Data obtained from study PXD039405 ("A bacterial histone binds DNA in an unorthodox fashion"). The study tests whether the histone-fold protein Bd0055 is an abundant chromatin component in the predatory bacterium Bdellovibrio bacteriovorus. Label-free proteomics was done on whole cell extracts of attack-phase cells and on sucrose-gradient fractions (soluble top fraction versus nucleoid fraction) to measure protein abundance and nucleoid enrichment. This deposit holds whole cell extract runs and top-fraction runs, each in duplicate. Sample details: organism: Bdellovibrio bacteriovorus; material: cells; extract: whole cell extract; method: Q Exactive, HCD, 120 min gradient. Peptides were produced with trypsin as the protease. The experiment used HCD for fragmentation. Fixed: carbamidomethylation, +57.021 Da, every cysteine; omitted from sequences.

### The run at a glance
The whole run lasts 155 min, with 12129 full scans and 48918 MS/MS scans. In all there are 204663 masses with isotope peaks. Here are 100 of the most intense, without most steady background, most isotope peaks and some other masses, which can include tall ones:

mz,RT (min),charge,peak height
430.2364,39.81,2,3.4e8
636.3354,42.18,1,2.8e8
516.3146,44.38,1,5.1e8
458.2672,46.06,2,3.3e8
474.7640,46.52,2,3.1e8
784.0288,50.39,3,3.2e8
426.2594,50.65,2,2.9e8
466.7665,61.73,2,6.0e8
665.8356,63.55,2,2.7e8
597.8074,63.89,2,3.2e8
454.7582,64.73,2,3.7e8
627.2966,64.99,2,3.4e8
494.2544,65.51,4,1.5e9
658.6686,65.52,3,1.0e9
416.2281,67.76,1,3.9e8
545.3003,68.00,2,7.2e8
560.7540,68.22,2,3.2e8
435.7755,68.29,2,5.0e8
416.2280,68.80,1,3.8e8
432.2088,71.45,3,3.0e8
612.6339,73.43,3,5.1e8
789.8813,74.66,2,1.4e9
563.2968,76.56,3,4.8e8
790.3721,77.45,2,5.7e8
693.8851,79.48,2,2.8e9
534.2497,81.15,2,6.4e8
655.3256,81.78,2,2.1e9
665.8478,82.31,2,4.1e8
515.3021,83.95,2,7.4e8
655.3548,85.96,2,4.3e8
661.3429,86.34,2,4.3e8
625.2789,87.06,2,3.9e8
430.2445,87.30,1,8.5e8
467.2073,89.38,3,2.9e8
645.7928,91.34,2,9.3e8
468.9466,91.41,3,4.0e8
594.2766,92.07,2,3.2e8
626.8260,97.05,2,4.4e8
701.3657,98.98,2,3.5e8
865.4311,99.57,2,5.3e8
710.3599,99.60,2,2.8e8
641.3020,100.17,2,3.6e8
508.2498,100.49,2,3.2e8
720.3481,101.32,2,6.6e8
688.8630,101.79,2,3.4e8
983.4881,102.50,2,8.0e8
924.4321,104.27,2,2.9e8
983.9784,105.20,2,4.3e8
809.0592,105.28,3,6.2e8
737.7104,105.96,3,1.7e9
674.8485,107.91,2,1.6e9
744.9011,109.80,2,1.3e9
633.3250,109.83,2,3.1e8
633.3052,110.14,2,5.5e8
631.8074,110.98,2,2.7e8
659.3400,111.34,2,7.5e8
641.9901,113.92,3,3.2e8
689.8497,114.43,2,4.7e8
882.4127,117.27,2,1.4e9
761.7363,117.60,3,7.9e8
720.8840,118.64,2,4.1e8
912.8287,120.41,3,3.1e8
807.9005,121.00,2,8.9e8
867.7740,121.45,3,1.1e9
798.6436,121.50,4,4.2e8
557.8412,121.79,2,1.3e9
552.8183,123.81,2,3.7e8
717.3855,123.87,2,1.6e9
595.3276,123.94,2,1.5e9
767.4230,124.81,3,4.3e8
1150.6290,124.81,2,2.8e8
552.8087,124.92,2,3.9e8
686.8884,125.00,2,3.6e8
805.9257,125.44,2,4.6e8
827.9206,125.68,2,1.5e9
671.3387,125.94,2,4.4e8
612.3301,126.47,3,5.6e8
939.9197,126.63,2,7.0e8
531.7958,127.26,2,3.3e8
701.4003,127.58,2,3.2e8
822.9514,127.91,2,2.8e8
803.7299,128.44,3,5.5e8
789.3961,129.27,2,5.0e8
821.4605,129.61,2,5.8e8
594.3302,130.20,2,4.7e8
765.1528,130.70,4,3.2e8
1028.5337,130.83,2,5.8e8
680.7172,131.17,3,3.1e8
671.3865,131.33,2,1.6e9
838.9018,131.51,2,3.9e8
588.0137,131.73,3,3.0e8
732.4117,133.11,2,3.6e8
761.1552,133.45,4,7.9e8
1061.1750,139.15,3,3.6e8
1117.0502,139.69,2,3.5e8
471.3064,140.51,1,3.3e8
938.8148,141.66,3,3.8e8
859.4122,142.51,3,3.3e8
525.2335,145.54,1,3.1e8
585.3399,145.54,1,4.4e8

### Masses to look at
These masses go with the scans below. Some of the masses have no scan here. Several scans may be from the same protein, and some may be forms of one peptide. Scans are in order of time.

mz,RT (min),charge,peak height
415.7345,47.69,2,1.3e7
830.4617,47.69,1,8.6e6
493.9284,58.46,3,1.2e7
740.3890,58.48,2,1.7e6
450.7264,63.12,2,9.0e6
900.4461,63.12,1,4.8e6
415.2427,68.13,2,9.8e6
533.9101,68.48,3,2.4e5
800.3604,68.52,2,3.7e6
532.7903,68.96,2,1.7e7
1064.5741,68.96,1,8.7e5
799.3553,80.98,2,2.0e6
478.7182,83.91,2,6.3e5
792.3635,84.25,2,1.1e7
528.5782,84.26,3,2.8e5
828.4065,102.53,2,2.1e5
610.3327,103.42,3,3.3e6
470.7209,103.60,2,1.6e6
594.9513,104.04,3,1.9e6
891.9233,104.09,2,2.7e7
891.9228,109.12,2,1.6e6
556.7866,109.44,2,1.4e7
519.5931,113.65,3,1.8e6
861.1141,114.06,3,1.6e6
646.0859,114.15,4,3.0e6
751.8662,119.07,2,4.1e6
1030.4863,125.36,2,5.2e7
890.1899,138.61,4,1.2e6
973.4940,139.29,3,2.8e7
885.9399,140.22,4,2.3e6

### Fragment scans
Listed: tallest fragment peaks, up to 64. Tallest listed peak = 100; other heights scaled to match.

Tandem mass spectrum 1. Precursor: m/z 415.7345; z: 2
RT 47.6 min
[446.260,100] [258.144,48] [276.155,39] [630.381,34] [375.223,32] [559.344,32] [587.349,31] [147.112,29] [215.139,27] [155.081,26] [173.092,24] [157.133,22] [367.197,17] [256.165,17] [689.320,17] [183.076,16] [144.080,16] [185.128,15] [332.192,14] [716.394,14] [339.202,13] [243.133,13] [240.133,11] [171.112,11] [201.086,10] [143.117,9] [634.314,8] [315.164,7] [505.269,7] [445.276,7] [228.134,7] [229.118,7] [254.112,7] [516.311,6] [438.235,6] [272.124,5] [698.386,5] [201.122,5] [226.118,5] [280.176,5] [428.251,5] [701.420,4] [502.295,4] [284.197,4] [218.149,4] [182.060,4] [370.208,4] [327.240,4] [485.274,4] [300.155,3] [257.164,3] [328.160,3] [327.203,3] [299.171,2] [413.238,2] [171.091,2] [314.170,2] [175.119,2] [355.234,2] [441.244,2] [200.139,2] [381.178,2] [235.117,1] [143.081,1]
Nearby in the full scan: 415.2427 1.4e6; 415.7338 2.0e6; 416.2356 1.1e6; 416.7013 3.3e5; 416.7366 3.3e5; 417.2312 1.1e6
Fragment annotation: y1 +K (147.112), y2 +E (276.155), y3 +V (375.223), y4 +A (446.260), y5 +L (559.344), y5++ (280.176), y6 +A (630.381), y7 +A (701.420), b2 +EA (201.086), b3 +A (272.124), y2-H2O (258.144), y4-H2O (428.251), b2-H2O (183.076), b3-H2O (254.112), b4-H2O (367.197), b5-H2O (438.235), a2 (173.092), int AA (143.081), int AV-CO (143.117), int AL-CO (157.133), int AV (171.112), int AL (185.128), int VE-CO (201.122), int VE (229.118), int AAL (256.165), int LAV (284.197), int AVE (300.155), int AALA (327.203), int ALAV (355.234), int LAVE (413.238)
Proposed peptides:
#1 EAALAVEK [99%]

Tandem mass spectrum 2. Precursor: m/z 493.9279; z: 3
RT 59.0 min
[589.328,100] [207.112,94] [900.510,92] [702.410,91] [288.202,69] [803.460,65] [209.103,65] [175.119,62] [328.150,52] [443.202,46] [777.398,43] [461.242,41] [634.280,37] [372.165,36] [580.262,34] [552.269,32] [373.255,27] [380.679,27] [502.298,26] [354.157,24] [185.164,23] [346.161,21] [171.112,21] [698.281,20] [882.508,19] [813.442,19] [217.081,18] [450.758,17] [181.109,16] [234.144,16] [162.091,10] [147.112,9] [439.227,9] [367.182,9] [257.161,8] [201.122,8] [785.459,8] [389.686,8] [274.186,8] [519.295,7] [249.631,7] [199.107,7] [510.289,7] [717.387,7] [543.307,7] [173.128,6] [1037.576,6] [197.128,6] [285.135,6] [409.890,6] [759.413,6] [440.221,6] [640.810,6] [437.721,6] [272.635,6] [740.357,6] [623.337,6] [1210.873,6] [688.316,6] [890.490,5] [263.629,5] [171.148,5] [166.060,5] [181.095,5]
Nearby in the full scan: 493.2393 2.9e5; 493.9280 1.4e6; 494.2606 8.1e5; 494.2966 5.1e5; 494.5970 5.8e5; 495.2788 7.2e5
Fragment annotation: y1 +R (175.119), y2 +V (274.186), y3 +V (373.255), y4 +E (502.298), y5 +S (589.328), y6 +L (702.410), y7 +T (803.460), y8 +P (900.510), y8++ (450.758), y9 +H (1037.576), y9++ (519.295), y11++ +HA (623.337), b3 +SFH (372.165), b4 +A (443.202), b5 +H (580.262), b7++ +PT (389.686), y2-NH3 (257.161), y7-H2O (785.459), y8-H2O (882.508), y9-H2O++ (510.289), b3-H2O (354.157), b7-H2O++ (380.679), a2 (207.112), a5 (552.269), int PT-CO (171.112), int LS-CO (173.128), int PT-H2O (181.095), int HA-CO (181.109), int PT (199.107), int LS (201.122), int HA (209.103), int SE (217.081), int FH (285.135), int HAH (346.161)
Proposed peptides:
#1 SFHAHPTLSEVVR [99%]

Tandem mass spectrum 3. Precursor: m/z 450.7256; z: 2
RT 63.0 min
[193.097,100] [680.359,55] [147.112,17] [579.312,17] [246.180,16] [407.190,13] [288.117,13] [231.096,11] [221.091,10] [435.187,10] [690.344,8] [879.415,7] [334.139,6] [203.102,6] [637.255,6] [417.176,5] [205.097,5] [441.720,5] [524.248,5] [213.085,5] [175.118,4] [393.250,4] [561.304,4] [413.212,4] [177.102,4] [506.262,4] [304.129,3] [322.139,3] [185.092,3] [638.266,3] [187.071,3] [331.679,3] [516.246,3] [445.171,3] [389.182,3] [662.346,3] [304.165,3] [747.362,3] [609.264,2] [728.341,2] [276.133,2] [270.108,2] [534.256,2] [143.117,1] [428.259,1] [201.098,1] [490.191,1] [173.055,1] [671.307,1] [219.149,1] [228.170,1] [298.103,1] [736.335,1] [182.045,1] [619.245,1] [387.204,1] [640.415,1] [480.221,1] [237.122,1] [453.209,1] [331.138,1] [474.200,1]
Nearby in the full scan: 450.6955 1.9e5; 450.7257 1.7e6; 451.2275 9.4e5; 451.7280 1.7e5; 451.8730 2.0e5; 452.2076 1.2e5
Fragment annotation: y1 +K (147.112), y2 +V (246.180), y3 +F (393.250), y5 +EG (579.312), y6 +T (680.359), b2 +GY (221.091), b3 +T (322.139), y2-H2O (228.170), y5-H2O (561.304), y6-H2O (662.346), y6-H2O++ (331.679), y7-H2O++ (413.212), b3-H2O (304.129), b5-H2O (490.191), b6-H2O (637.255), a2 (193.097), p-H2O++ (441.720), int GF-CO (177.102), int EG (187.071), int TE-CO (203.102), int GF (205.097), int TE-H2O (213.085), int TE (231.096), int TEG-H2O (270.108), int TEG (288.117), int GFV (304.165), int EGF (334.139), int TEGF (435.187)
Proposed peptides:
#1 GYTEGFVK [99%]

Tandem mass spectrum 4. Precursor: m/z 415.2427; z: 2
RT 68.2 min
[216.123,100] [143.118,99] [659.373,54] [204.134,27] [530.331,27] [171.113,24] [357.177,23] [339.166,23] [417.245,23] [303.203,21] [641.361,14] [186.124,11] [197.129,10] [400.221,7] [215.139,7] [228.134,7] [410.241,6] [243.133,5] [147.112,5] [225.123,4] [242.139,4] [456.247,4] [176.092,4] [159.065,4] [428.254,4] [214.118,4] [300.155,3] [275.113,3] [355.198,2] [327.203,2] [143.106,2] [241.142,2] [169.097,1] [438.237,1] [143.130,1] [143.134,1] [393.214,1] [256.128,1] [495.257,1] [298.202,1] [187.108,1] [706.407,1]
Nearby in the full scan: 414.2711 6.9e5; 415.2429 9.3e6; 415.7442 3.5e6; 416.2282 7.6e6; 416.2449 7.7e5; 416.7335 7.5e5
Fragment annotation: y1 +K (147.112), y2 +G (204.134), y3 +V (303.203), y4 +N (417.245), y5 +I (530.331), y6 +E (659.373), b2 +GL (171.113), b3 +E (300.155), y2-H2O (186.124), y2-NH3 (187.108), y4-NH3 (400.221), y6-H2O (641.361), a2 (143.118), int NV (214.118), int LE-CO (215.139), int LE-H2O (225.123), int IN (228.134), int LE (243.133), int INV (327.203), int EIN-H2O (339.166), int EIN (357.177), int EINV (456.247)
Proposed peptides:
#1 GLEINVGK [99%]

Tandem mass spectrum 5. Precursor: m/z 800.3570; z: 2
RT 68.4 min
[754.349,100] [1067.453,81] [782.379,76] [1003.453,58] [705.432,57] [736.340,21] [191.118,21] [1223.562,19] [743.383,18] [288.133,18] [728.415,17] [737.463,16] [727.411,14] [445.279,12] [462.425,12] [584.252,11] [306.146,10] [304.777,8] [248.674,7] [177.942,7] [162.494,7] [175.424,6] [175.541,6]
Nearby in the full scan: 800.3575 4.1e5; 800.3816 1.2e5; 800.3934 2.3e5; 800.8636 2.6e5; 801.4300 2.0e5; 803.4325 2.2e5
Fragment annotation: y4 (445.279), y9 (1067.453), y11 +GV (1223.562), b3 +AFS (306.146), y9-CH4SO (1003.453), b3-H2O (288.133), a2 (191.118)
Proposed peptides:
#1 AFSAGVGCEEM[Oxidation]GIQK [90%]

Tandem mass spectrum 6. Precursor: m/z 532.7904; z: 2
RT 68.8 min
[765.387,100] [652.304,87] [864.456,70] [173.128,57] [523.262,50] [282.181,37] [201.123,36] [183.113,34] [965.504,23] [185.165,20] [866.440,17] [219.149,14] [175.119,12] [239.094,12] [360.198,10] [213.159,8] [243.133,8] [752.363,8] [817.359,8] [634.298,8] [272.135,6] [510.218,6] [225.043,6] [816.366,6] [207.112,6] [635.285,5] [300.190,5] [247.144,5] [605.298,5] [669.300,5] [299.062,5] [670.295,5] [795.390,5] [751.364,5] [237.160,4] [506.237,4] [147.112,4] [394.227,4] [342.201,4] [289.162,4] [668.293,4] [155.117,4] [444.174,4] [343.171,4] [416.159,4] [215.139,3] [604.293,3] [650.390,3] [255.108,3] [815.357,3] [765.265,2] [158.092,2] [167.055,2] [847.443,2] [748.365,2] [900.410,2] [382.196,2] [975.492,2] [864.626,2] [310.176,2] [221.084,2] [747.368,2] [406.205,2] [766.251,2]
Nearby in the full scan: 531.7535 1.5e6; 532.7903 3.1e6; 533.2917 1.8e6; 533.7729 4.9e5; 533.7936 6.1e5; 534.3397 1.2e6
Fragment annotation: y1 +R (175.119), y2 +N (289.162), y3 +A (360.198), y4 +Y (523.262), y5 +E (652.304), y6 +I (765.387), y7 +V (864.456), y8 +T (965.504), b2 +VT (201.123), b3 +V (300.190), y1-NH3 (158.092), y2-NH3 (272.135), y3-NH3 (343.171), y4-NH3 (506.237), y5-H2O (634.298), y6-NH3 (748.365), b2-H2O (183.113), b3-H2O (282.181), a2 (173.128), int VI-CO (185.165), int VI (213.159), int IE-CO (215.139), int IE (243.133), int VIE (342.201)
Proposed peptides:
#1 VTVIEYANR [99%]

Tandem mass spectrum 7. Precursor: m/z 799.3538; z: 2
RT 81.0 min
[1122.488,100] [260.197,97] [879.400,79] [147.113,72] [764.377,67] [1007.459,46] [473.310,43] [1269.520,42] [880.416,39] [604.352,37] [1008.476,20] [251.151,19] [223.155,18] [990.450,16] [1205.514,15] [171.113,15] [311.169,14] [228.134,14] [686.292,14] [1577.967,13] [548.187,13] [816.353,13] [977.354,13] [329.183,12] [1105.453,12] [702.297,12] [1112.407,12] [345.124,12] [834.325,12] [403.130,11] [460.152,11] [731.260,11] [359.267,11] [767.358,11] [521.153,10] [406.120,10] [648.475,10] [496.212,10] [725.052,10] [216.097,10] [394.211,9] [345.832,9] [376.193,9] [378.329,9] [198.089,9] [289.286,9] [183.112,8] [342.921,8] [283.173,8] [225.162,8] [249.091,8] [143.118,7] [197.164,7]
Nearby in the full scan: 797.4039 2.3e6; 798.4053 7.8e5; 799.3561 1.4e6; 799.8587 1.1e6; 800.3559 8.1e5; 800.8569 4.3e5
Fragment annotation: y1 +K (147.113), y2 +L (260.197), y3 +V (359.267), y4 +N (473.310), y5 +M (604.352), y6 +C (764.377), y7 +D (879.400), y8 +Q (1007.459), y9 +D (1122.488), y10 +M[Oxidation] (1269.520), b2 +LG (171.113), b3 +G (228.134), b4 +T (329.183), b8 (834.325), y8-NH3 (990.450), y9-NH3 (1105.453), b4-H2O (311.169), a2 (143.118), p-CH4SO++ (767.358), int GGT-H2O (198.089), int GGT (216.097), int TM[Oxidation] (249.091), int CMN (406.120)
Proposed peptides:
#1 LGGTM[Oxidation]DQDCMNVLK [99%]

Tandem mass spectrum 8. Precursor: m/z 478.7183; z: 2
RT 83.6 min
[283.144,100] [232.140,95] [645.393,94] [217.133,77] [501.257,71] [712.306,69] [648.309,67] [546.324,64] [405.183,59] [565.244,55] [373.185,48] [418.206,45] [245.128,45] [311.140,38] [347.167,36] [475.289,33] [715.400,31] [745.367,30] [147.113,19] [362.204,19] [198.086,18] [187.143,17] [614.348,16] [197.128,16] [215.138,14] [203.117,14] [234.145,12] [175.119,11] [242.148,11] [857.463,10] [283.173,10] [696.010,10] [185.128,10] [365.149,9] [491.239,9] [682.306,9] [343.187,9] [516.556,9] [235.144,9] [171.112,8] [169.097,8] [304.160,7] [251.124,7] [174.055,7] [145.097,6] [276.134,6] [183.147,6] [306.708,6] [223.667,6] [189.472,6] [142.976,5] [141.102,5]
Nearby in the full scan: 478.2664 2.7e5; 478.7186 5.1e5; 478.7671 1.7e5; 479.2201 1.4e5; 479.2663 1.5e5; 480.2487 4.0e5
Fragment annotation: y1 +R (175.119), y2 +G (232.140), y3 +N[Deamidated] (347.167), y4 +A (418.206), y5 +M[Oxidation] (565.244), y6 +F (712.306), y7++ +P (405.183), b2 +FP (245.128), y6-CH4SO (648.309), y7-CH4SO (745.367), y7-CH4SO++ (373.185), a2 (217.133)
Proposed peptides:
#1 FPFM[Oxidation]AN[Deamidated]GR [99%]

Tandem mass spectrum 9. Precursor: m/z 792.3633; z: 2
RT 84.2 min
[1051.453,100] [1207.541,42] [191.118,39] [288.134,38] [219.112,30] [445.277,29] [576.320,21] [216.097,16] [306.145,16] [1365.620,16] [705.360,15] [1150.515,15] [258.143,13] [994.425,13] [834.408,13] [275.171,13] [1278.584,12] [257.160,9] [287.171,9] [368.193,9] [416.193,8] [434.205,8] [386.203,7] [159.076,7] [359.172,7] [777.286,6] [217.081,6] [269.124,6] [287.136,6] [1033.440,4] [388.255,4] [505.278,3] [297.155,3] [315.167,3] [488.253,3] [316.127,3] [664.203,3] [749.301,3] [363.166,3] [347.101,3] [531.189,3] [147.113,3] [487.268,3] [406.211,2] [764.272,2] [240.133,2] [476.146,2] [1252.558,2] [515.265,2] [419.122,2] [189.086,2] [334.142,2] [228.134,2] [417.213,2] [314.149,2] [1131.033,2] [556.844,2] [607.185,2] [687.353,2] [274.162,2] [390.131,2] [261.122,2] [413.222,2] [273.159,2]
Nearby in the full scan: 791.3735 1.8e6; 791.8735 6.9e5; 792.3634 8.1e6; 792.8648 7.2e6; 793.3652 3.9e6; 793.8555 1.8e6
Relative to scan 5, this peptide measures about 15.99 Da lighter. Recurring here: scan 5's b3 and y4. Shifted by that mass: that scan's y9 to 1051.453.
Fragment annotation: y1 +K (147.113), y2 +Q (275.171), y3 +I (388.255), y4 +G (445.277), y5 +M (576.320), y6 +E (705.360), y7 +E (834.408), y8 +C (994.425), y9 +G (1051.453), y10 +V (1150.515), y11 +G (1207.541), y12 +A (1278.584), y13 +S (1365.620), b2 +AF (219.112), b3 +S (306.145), b5 +AG (434.205), y2-H2O (257.160), y2-NH3 (258.143), y6-H2O (687.353), y9-H2O (1033.440), b3-H2O (288.134), b4-H2O (359.172), b5-H2O (416.193), b6-H2O (515.265), a2 (191.118), a5 (406.211), int SA (159.076), int SAG (216.097), int AGV (228.134), int SAGV (315.167), int GCE (347.101), int FSAG (363.166), int EEM (390.131), int CEE (419.122), int GCEE (476.146)
Proposed peptides:
#1 AFSAGVGCEEMGIQK [99%]

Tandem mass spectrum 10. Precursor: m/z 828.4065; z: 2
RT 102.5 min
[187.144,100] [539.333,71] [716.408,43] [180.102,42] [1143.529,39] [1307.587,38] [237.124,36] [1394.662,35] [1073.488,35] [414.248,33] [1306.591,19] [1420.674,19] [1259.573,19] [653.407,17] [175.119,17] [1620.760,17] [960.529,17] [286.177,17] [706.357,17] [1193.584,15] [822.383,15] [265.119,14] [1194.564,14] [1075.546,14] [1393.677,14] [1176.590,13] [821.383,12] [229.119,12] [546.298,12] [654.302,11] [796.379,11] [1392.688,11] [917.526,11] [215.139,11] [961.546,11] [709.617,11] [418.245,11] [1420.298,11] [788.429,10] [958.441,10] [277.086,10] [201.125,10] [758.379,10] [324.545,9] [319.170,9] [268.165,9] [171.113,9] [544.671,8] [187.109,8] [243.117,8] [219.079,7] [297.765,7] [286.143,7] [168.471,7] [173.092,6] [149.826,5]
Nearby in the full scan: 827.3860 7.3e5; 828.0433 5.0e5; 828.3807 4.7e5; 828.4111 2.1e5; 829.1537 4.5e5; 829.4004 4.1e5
Fragment annotation: y1 +R (175.119), y3 +SG (319.170), y4 +V (418.245), y5 +Q (546.298), y7 +GL (716.408), y9 +ML (960.529), y10 +D (1075.546), y11 +T (1176.590), b2 +TY (265.119), a2 (237.124)
Proposed peptides:
#1 TYSQTDMLGLQVSGR [99%]

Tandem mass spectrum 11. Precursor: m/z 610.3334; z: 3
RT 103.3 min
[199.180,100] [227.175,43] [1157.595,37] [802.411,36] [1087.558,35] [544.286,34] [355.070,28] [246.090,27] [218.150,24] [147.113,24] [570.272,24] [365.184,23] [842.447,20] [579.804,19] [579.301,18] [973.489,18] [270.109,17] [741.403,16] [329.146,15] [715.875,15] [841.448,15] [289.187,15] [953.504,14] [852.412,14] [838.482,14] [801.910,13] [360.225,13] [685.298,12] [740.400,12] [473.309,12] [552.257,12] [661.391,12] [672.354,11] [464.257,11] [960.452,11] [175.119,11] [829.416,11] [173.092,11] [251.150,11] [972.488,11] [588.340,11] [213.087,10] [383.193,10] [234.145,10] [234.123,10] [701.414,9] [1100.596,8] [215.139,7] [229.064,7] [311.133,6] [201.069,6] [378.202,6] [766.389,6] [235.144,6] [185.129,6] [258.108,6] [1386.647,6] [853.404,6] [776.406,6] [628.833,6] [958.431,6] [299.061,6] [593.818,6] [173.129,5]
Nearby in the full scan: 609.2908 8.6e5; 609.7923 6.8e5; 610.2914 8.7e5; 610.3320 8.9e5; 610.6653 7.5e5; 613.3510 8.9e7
Fragment annotation: y1 +K (147.113), y2 +A (218.150), y3 +A (289.187), y4 +A (360.225), y5 +I (473.309), y6 +D (588.340), y7 +L (701.414), y8 +H (838.482), y9 +D (953.504), y11 +GF (1157.595), y11++ (579.301), y12++ +V (628.833), y13++ +S (672.354), y14++ +S (715.875), y15++ +T (766.389), y16++ +A (801.910), b2 +II (227.175), b10-H2O (973.489), a2 (199.180), int AT (173.092), int IA (185.129), int HL (251.150), y11++ isotope (579.804)
Proposed peptides:
#1 IIATSSVGFDHLDIAAAK [99%]

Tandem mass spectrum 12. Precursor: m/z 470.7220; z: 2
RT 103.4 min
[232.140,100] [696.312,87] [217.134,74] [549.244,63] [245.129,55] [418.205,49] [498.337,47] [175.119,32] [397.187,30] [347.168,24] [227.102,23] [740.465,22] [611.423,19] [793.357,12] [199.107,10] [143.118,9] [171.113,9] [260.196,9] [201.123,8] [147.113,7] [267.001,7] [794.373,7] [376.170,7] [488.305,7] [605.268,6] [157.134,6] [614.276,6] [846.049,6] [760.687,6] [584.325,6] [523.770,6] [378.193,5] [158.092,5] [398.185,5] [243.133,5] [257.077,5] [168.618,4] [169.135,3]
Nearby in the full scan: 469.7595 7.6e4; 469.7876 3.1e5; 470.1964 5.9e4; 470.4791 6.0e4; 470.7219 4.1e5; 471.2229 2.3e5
Compared with scan 8, the neutral mass is about 15.99 Da lighter. Shared peaks include scan 8's b2, y1, y2, y3 and y4. Moved by the same mass, divided by the ion's charge: that scan's y5 to 549.244, y6 to 696.312, y7++ to 397.187.
Fragment annotation: y1 +R (175.119), y2 +G (232.140), y3 +N[Deamidated] (347.168), y4 +A (418.205), y5 +M (549.244), y6 +F (696.312), y7 +P (793.357), y7++ (397.187), b2 +FP (245.129), y1-NH3 (158.092), a2 (217.134), int PFM (376.170)
Proposed peptides:
#1 FPFMAN[Deamidated]GR [99%]

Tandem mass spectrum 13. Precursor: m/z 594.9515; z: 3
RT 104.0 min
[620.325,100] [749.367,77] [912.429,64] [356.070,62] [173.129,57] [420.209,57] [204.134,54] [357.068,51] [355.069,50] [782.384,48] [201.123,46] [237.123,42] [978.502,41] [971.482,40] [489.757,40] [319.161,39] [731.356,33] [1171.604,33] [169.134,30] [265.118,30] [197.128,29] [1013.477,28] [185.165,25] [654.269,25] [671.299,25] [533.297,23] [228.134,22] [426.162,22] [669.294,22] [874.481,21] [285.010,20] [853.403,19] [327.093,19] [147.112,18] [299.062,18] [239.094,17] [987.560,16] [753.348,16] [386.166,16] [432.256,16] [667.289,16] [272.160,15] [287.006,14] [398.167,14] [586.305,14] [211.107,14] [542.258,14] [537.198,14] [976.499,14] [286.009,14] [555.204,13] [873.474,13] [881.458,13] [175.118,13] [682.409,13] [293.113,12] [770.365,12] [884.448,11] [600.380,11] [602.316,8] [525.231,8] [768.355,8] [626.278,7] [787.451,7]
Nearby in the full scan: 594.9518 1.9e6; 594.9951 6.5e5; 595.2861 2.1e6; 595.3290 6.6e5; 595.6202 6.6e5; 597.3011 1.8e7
Fragment annotation: y1 +K (147.112), y2 +G (204.134), y3 +D (319.161), y4 +T (420.209), y5 +L (533.297), y6 +S (620.325), y7 +E (749.367), y8 +Y (912.429), y9 +T (1013.477), b4 (386.166), b6 +GV (542.258), b7 +E (671.299), b8 +V (770.365), y6-H2O (602.316), y7-H2O (731.356), b5-NH3 (426.162), b6-NH3 (525.231), b7-NH3 (654.269), b8-NH3 (753.348), b9-H2O (853.403)
Proposed peptides:
#1 VGNDGVEVTYESLTDGK [99%]

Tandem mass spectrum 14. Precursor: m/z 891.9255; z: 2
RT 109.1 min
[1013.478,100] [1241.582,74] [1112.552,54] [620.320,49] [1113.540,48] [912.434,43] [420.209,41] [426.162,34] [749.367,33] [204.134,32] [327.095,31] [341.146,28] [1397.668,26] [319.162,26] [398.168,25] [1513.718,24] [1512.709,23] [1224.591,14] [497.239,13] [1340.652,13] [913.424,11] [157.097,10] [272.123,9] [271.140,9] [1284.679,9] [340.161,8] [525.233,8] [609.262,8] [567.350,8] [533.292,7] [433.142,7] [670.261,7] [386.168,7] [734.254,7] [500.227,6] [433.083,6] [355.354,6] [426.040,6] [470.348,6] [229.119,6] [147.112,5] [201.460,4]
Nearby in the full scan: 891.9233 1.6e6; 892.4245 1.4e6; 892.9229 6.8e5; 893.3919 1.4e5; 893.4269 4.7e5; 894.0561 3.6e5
Same neutral mass as scan 13, in a different charge state, but 5 min later. Shared peaks include that scan's y2, y3, y4, y5, y6, y7, y8 and y9.
Fragment annotation: y1 +K (147.112), y2 +G (204.134), y3 +D (319.162), y4 +T (420.209), y5 +L (533.292), y6 +S (620.320), y7 +E (749.367), y8 +Y (912.434), y9 +T (1013.478), y10 +V (1112.552), y11 +E (1241.582), y12 +V (1340.652), y13 +G (1397.668), y14 +D (1512.709), b2 +VG (157.097), b3 +N (271.140), b4 +D (386.168), b5-NH3 (426.162), b6-NH3 (525.233), int VE (229.119), int DGV (272.123), y14 isotope (1513.718)
Proposed peptides:
#1 VGNDGVEVTYESLTDGK [99%]

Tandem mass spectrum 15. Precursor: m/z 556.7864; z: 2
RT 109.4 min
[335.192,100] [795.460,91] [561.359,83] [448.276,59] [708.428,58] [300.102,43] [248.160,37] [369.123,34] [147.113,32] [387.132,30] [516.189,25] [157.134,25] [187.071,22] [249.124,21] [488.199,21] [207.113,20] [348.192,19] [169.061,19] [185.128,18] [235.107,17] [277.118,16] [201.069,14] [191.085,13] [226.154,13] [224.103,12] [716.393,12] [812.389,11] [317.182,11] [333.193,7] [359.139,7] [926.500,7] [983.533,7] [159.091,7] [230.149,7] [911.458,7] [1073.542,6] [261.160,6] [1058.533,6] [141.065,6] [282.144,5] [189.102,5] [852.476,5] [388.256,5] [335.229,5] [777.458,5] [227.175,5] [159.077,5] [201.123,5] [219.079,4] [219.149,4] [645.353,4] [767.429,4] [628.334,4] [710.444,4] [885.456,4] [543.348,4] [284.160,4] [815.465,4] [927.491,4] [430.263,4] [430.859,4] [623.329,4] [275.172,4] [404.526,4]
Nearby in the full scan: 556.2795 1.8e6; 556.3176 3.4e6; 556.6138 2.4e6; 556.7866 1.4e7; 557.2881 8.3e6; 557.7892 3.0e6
Fragment annotation: y1 +K (147.113), y2 +T (248.160), y3 +S (335.192), y4 +L (448.276), y5 +L (561.359), y6 +F (708.428), y7 +S (795.460), y8 +M (926.500), b2 +EG (187.071), y2-H2O (230.149), y3-H2O (317.182), y4-H2O (430.263), y5-H2O (543.348), b2-H2O (169.061), b3-H2O (300.102), b4-H2O (387.132), a2 (159.077), int MS-CO (191.085), int MS-H2O (201.069), int LS (201.123), int SF-CO (207.113), int MS (219.079), int LL (227.175), int SF (235.107), int FL (261.160), int SFL (348.192)
Proposed peptides:
#1 EGMSFLLSTK [99%]

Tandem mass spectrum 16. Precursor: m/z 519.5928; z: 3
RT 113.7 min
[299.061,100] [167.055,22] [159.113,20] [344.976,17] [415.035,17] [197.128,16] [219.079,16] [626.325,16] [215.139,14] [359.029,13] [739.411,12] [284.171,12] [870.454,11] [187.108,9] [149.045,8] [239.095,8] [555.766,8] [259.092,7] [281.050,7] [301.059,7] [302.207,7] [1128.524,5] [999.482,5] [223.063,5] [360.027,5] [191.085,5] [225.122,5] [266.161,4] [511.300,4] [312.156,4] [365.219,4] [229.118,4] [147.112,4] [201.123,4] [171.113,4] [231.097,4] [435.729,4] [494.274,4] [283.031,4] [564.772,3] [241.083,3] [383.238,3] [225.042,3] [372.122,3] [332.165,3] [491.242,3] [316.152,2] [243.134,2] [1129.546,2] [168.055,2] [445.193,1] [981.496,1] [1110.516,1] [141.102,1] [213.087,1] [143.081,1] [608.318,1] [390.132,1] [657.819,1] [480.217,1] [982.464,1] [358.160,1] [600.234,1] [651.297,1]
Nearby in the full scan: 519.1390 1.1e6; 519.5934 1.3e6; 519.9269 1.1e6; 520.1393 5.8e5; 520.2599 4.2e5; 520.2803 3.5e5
Fragment annotation: y1 +K (147.112), y2 +H (284.171), y3 +V (383.238), y4 +Q (511.300), y5 +D (626.325), y6 +L (739.411), y7 +M (870.454), y7++ (435.729), y8 +E (999.482), y9 +E (1128.524), y9++ (564.772), y11++ +SV (657.819), b2 +EL (243.134), y2-H2O (266.161), y4-NH3 (494.274), y5-H2O (608.318), y8-H2O (981.496), y8-NH3 (982.464), y8-H2O++ (491.242), y9-H2O (1110.516), y9-H2O++ (555.766), b2-H2O (225.122), b3-H2O (312.156), a2 (215.139), int SVE (316.152), int VEE (358.160), int EEM-H2O (372.122), int EEM (390.132), int SVEE (445.193), int DQVH (480.217)
Proposed peptides:
#1 ELSVEEMLDQVHK [99%]

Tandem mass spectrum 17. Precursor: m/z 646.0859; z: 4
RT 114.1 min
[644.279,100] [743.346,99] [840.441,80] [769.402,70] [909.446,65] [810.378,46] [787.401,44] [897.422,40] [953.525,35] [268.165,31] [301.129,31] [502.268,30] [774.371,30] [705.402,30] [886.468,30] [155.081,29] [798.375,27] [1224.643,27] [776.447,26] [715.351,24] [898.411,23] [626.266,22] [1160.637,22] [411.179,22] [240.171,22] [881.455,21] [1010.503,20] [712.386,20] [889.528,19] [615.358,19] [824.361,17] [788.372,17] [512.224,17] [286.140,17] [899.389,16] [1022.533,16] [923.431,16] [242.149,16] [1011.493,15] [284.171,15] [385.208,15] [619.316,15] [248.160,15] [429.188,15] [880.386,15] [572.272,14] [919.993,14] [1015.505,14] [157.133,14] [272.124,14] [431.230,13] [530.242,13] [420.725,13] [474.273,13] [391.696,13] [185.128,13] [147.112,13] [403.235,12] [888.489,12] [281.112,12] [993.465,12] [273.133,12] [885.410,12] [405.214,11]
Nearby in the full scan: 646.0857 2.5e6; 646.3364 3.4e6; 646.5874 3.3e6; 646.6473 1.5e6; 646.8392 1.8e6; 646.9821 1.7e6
Fragment annotation: y1 +K (147.112), y2 +H (284.171), y6 (712.386), y7 +G (769.402), y7++ (385.208), y8 +A (840.441), y8++ (420.725), y9 +I (953.525), y12 +GDV (1224.643), y18++ (919.993), b2 +HY (301.129), b3 +Q (429.188), b4 +T (530.242), b5 +N (644.279), b6 +V (743.346), b8 +PG (897.422), b9 +I (1010.503), y7-CH4SO (705.402), y8-CH4SO (776.447), y9-CH4SO (889.528), y12-CH4SO (1160.637), b3-H2O (411.179), b4-H2O (512.224), b5-H2O (626.266), b8-NH3 (880.386), a2 (273.133), a6 (715.351), int PG (155.081), int AI-CO (157.133), int AI (185.128), int AIG (242.149), int PGI (268.165), int GDV (272.124), int IGD (286.140), int GIYA (405.214), int PGIY (431.230), int PGIYA (502.268)
Proposed peptides:
#1 HYQTNVPGIYAIGDVIAGPM[Oxidation]LAHK [99%]

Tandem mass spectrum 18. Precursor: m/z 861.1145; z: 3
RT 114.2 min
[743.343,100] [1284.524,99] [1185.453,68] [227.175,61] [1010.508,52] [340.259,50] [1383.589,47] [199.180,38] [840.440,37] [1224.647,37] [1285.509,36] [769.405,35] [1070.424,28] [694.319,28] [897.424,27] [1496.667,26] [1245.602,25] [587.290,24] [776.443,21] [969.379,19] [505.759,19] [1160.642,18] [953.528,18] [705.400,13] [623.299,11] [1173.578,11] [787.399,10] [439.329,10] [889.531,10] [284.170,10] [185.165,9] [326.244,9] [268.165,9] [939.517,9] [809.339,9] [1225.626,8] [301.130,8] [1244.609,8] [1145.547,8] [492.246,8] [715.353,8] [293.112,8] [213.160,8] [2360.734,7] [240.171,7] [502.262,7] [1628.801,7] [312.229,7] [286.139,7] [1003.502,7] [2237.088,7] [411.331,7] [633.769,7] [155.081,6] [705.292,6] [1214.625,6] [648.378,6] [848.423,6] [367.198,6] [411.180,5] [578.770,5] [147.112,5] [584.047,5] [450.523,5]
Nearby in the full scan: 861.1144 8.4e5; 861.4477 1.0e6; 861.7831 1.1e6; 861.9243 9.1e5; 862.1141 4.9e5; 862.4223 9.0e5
Same neutral mass as scan 17, in a different charge state and at about the same time. The peaks in common include scan 17's b8, b9, y1, y2, y7, y8, y9 and y12.
Fragment annotation: y1 +K (147.112), y2 +H (284.170), y7 (769.405), y8 +A (840.440), y9 +I (953.528), y12 +GDV (1224.647), b2 +HY (301.130), b6 (743.343), b8 +PG (897.424), b9 +I (1010.508), b9++ (505.759), b10 +Y (1173.578), b10++ (587.290), b11 +A (1244.609), b15 (1628.801), y8-CH4SO (776.443), y9-CH4SO (889.531), y12-CH4SO (1160.642), b3-H2O (411.180), b10-NH3++ (578.770), a6 (715.353), int PGI (268.165), int IGD (286.139)
Proposed peptides:
#1 HYQTNVPGIYAIGDVIAGPM[Oxidation]LAHK [99%]

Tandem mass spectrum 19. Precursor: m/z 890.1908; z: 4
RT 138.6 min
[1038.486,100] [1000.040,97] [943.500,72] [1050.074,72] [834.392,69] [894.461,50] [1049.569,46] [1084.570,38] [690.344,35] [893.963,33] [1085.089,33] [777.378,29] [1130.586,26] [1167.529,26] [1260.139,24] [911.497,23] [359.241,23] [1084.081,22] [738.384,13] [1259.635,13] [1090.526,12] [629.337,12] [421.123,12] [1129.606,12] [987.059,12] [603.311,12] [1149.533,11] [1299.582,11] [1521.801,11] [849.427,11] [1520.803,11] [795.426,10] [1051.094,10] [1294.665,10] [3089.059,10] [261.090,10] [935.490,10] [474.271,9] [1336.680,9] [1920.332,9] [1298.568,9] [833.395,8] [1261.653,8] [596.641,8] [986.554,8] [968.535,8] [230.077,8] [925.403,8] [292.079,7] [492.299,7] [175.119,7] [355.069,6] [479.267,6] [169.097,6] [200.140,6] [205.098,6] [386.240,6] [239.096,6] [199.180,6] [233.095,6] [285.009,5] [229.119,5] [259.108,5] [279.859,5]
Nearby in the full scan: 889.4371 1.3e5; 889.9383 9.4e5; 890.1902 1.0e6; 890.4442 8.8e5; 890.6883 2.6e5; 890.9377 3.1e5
Fragment annotation: y1 +R (175.119), y3 +LA (359.241), y4 +D (474.271), y5 +E (603.311), y6 +S (690.344), y7 +S (777.378), y8 +G (834.392), y10 +FG (1038.486), y11 +E (1167.529), y12 +M (1298.568), b5 (492.299), b8 +M[Oxidation]VG (795.426), b13 (1294.665), b15 +LI (1520.803), b17++ +HE (893.963), b18++ +V (943.500), b18+++ (629.337), b19++ +I (1000.040), b20++ +V (1049.569), b21++ +C (1129.606), b23++ +ME (1259.635), y11-H2O (1149.533), a2 (199.180), int FG (205.098), int EV (229.119), int ME-CO (233.095), int ME (261.090), int CM (292.079), int CME (421.123), b17++ isotope (894.461), b20++ isotope (1050.074), b23++ isotope (1260.139), y12 isotope (1299.582), b15 isotope (1521.801)
Proposed peptides:
#1 ILGAHM[Oxidation]VGPSVSELIHEVIVCMEFGGSSEDLAR at M+2 [98%]

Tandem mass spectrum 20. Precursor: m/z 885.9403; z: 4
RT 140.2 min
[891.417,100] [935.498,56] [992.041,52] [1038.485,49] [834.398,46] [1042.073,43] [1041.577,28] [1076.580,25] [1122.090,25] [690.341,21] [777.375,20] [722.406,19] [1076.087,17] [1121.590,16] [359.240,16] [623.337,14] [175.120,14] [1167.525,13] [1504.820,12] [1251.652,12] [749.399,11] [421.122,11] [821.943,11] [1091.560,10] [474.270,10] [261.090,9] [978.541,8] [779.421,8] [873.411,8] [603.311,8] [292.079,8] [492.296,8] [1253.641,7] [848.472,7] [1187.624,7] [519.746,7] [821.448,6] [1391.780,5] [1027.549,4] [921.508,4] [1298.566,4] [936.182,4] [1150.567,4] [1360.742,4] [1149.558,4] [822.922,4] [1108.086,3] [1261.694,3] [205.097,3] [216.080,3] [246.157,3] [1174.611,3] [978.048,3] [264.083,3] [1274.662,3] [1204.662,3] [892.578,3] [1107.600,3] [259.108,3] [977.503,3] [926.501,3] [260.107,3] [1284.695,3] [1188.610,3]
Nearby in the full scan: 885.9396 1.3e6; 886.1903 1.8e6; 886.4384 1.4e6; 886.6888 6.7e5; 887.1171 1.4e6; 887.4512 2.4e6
Fragment annotation: y1 +R (175.120), y2 +A (246.157), y3 +L (359.240), y4 +D (474.270), y5 +E (603.311), y6 +S (690.341), y7 +S (777.375), y8 +G (834.398), y9 +G (891.417), y10 +F (1038.485), y10++ (519.746), y11 +E (1167.525), y12 +M (1298.566), b5 (492.296), b6 +M (623.337), b7 +V (722.406), b8 +G (779.421), b15 (1504.820), b16++ +H (821.448), b18++ +EV (935.498), b19++ +I (992.041), b20++ +V (1041.577), b21++ +C (1121.590), y9-H2O (873.411), b18-H2O++ (926.501), int FG (205.097), int VC (260.107), int ME (261.090), int CM-CO (264.083), int CM (292.079), int CME (421.122), b16++ isotope (821.943), b20++ isotope (1042.073), b21++ isotope (1122.090)
Proposed peptides:
#1 ILGAHMVGPSVSELIHEVIVCMEFGGSSEDLAR at M+1 [99%]

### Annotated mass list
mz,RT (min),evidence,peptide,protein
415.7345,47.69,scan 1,EAALAVEK,lpdA
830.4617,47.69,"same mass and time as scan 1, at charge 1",EAALAVEK,lpdA
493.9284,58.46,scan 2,SFHAHPTLSEVVR,lpdA
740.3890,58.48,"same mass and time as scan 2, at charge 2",SFHAHPTLSEVVR,lpdA
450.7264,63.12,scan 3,GYTEGFVK,lpdA
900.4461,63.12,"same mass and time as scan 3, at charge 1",GYTEGFVK,lpdA
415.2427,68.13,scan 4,GLEINVGK,lpdA
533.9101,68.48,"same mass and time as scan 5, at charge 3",AFSAGVGCEEM[Oxidation]GIQK,lpdA
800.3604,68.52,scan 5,AFSAGVGCEEM[Oxidation]GIQK,lpdA
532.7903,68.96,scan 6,VTVIEYANR,lpdA
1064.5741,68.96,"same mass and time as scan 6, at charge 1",VTVIEYANR,lpdA
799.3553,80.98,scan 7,LGGTM[Oxidation]DQDCMNVLK,lpdA
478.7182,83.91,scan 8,FPFM[Oxidation]AN[Deamidated]GR,lpdA
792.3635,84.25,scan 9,AFSAGVGCEEMGIQK,lpdA
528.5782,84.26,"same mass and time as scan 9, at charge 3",AFSAGVGCEEMGIQK,lpdA
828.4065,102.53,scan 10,TYSQTDMLGLQVSGR,Hxdroxypyruvate reductase (Q6MIG3)
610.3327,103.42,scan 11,IIATSSVGFDHLDIAAAK,Hxdroxypyruvate reductase (Q6MIG3)
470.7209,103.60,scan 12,FPFMAN[Deamidated]GR,lpdA
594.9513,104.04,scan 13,VGNDGVEVTYESLTDGK,lpdA
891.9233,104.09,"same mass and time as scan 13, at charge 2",VGNDGVEVTYESLTDGK,lpdA
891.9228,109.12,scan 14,VGNDGVEVTYESLTDGK,lpdA
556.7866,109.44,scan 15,EGMSFLLSTK,lpdA
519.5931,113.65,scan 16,ELSVEEMLDQVHK,Hxdroxypyruvate reductase (Q6MIG3)
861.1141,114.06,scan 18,HYQTNVPGIYAIGDVIAGPM[Oxidation]LAHK,lpdA
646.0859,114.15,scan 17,HYQTNVPGIYAIGDVIAGPM[Oxidation]LAHK,lpdA
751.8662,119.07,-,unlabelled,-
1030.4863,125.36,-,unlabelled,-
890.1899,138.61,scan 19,ILGAHM[Oxidation]VGPSVSELIHEVIVCMEFGGSSEDLAR at M+2,lpdA
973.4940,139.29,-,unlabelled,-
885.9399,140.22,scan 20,ILGAHMVGPSVSELIHEVIVCMEFGGSSEDLAR at M+1,lpdA

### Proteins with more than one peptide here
- Scans 1, 2, 3, 4, 5, 6, 7, 8, 9, 12, 13, 14, 15, 17, 18, 19 and 20: 12 peptides of Dihydrolipoyl dehydrogenase (lpdA, Q6MJP0). These scans cover residues 202-224, 230-239, 245-261, 278-292, 303-326, 374-389, 394-401 and 411-464 of its 469 residues.
- Scans 10, 11 and 16: 3 peptides of Hxdroxypyruvate reductase (Bd3195, Q6MIG3). These scans cover residues 31-43, 71-88 and 134-148 of its 319 residues.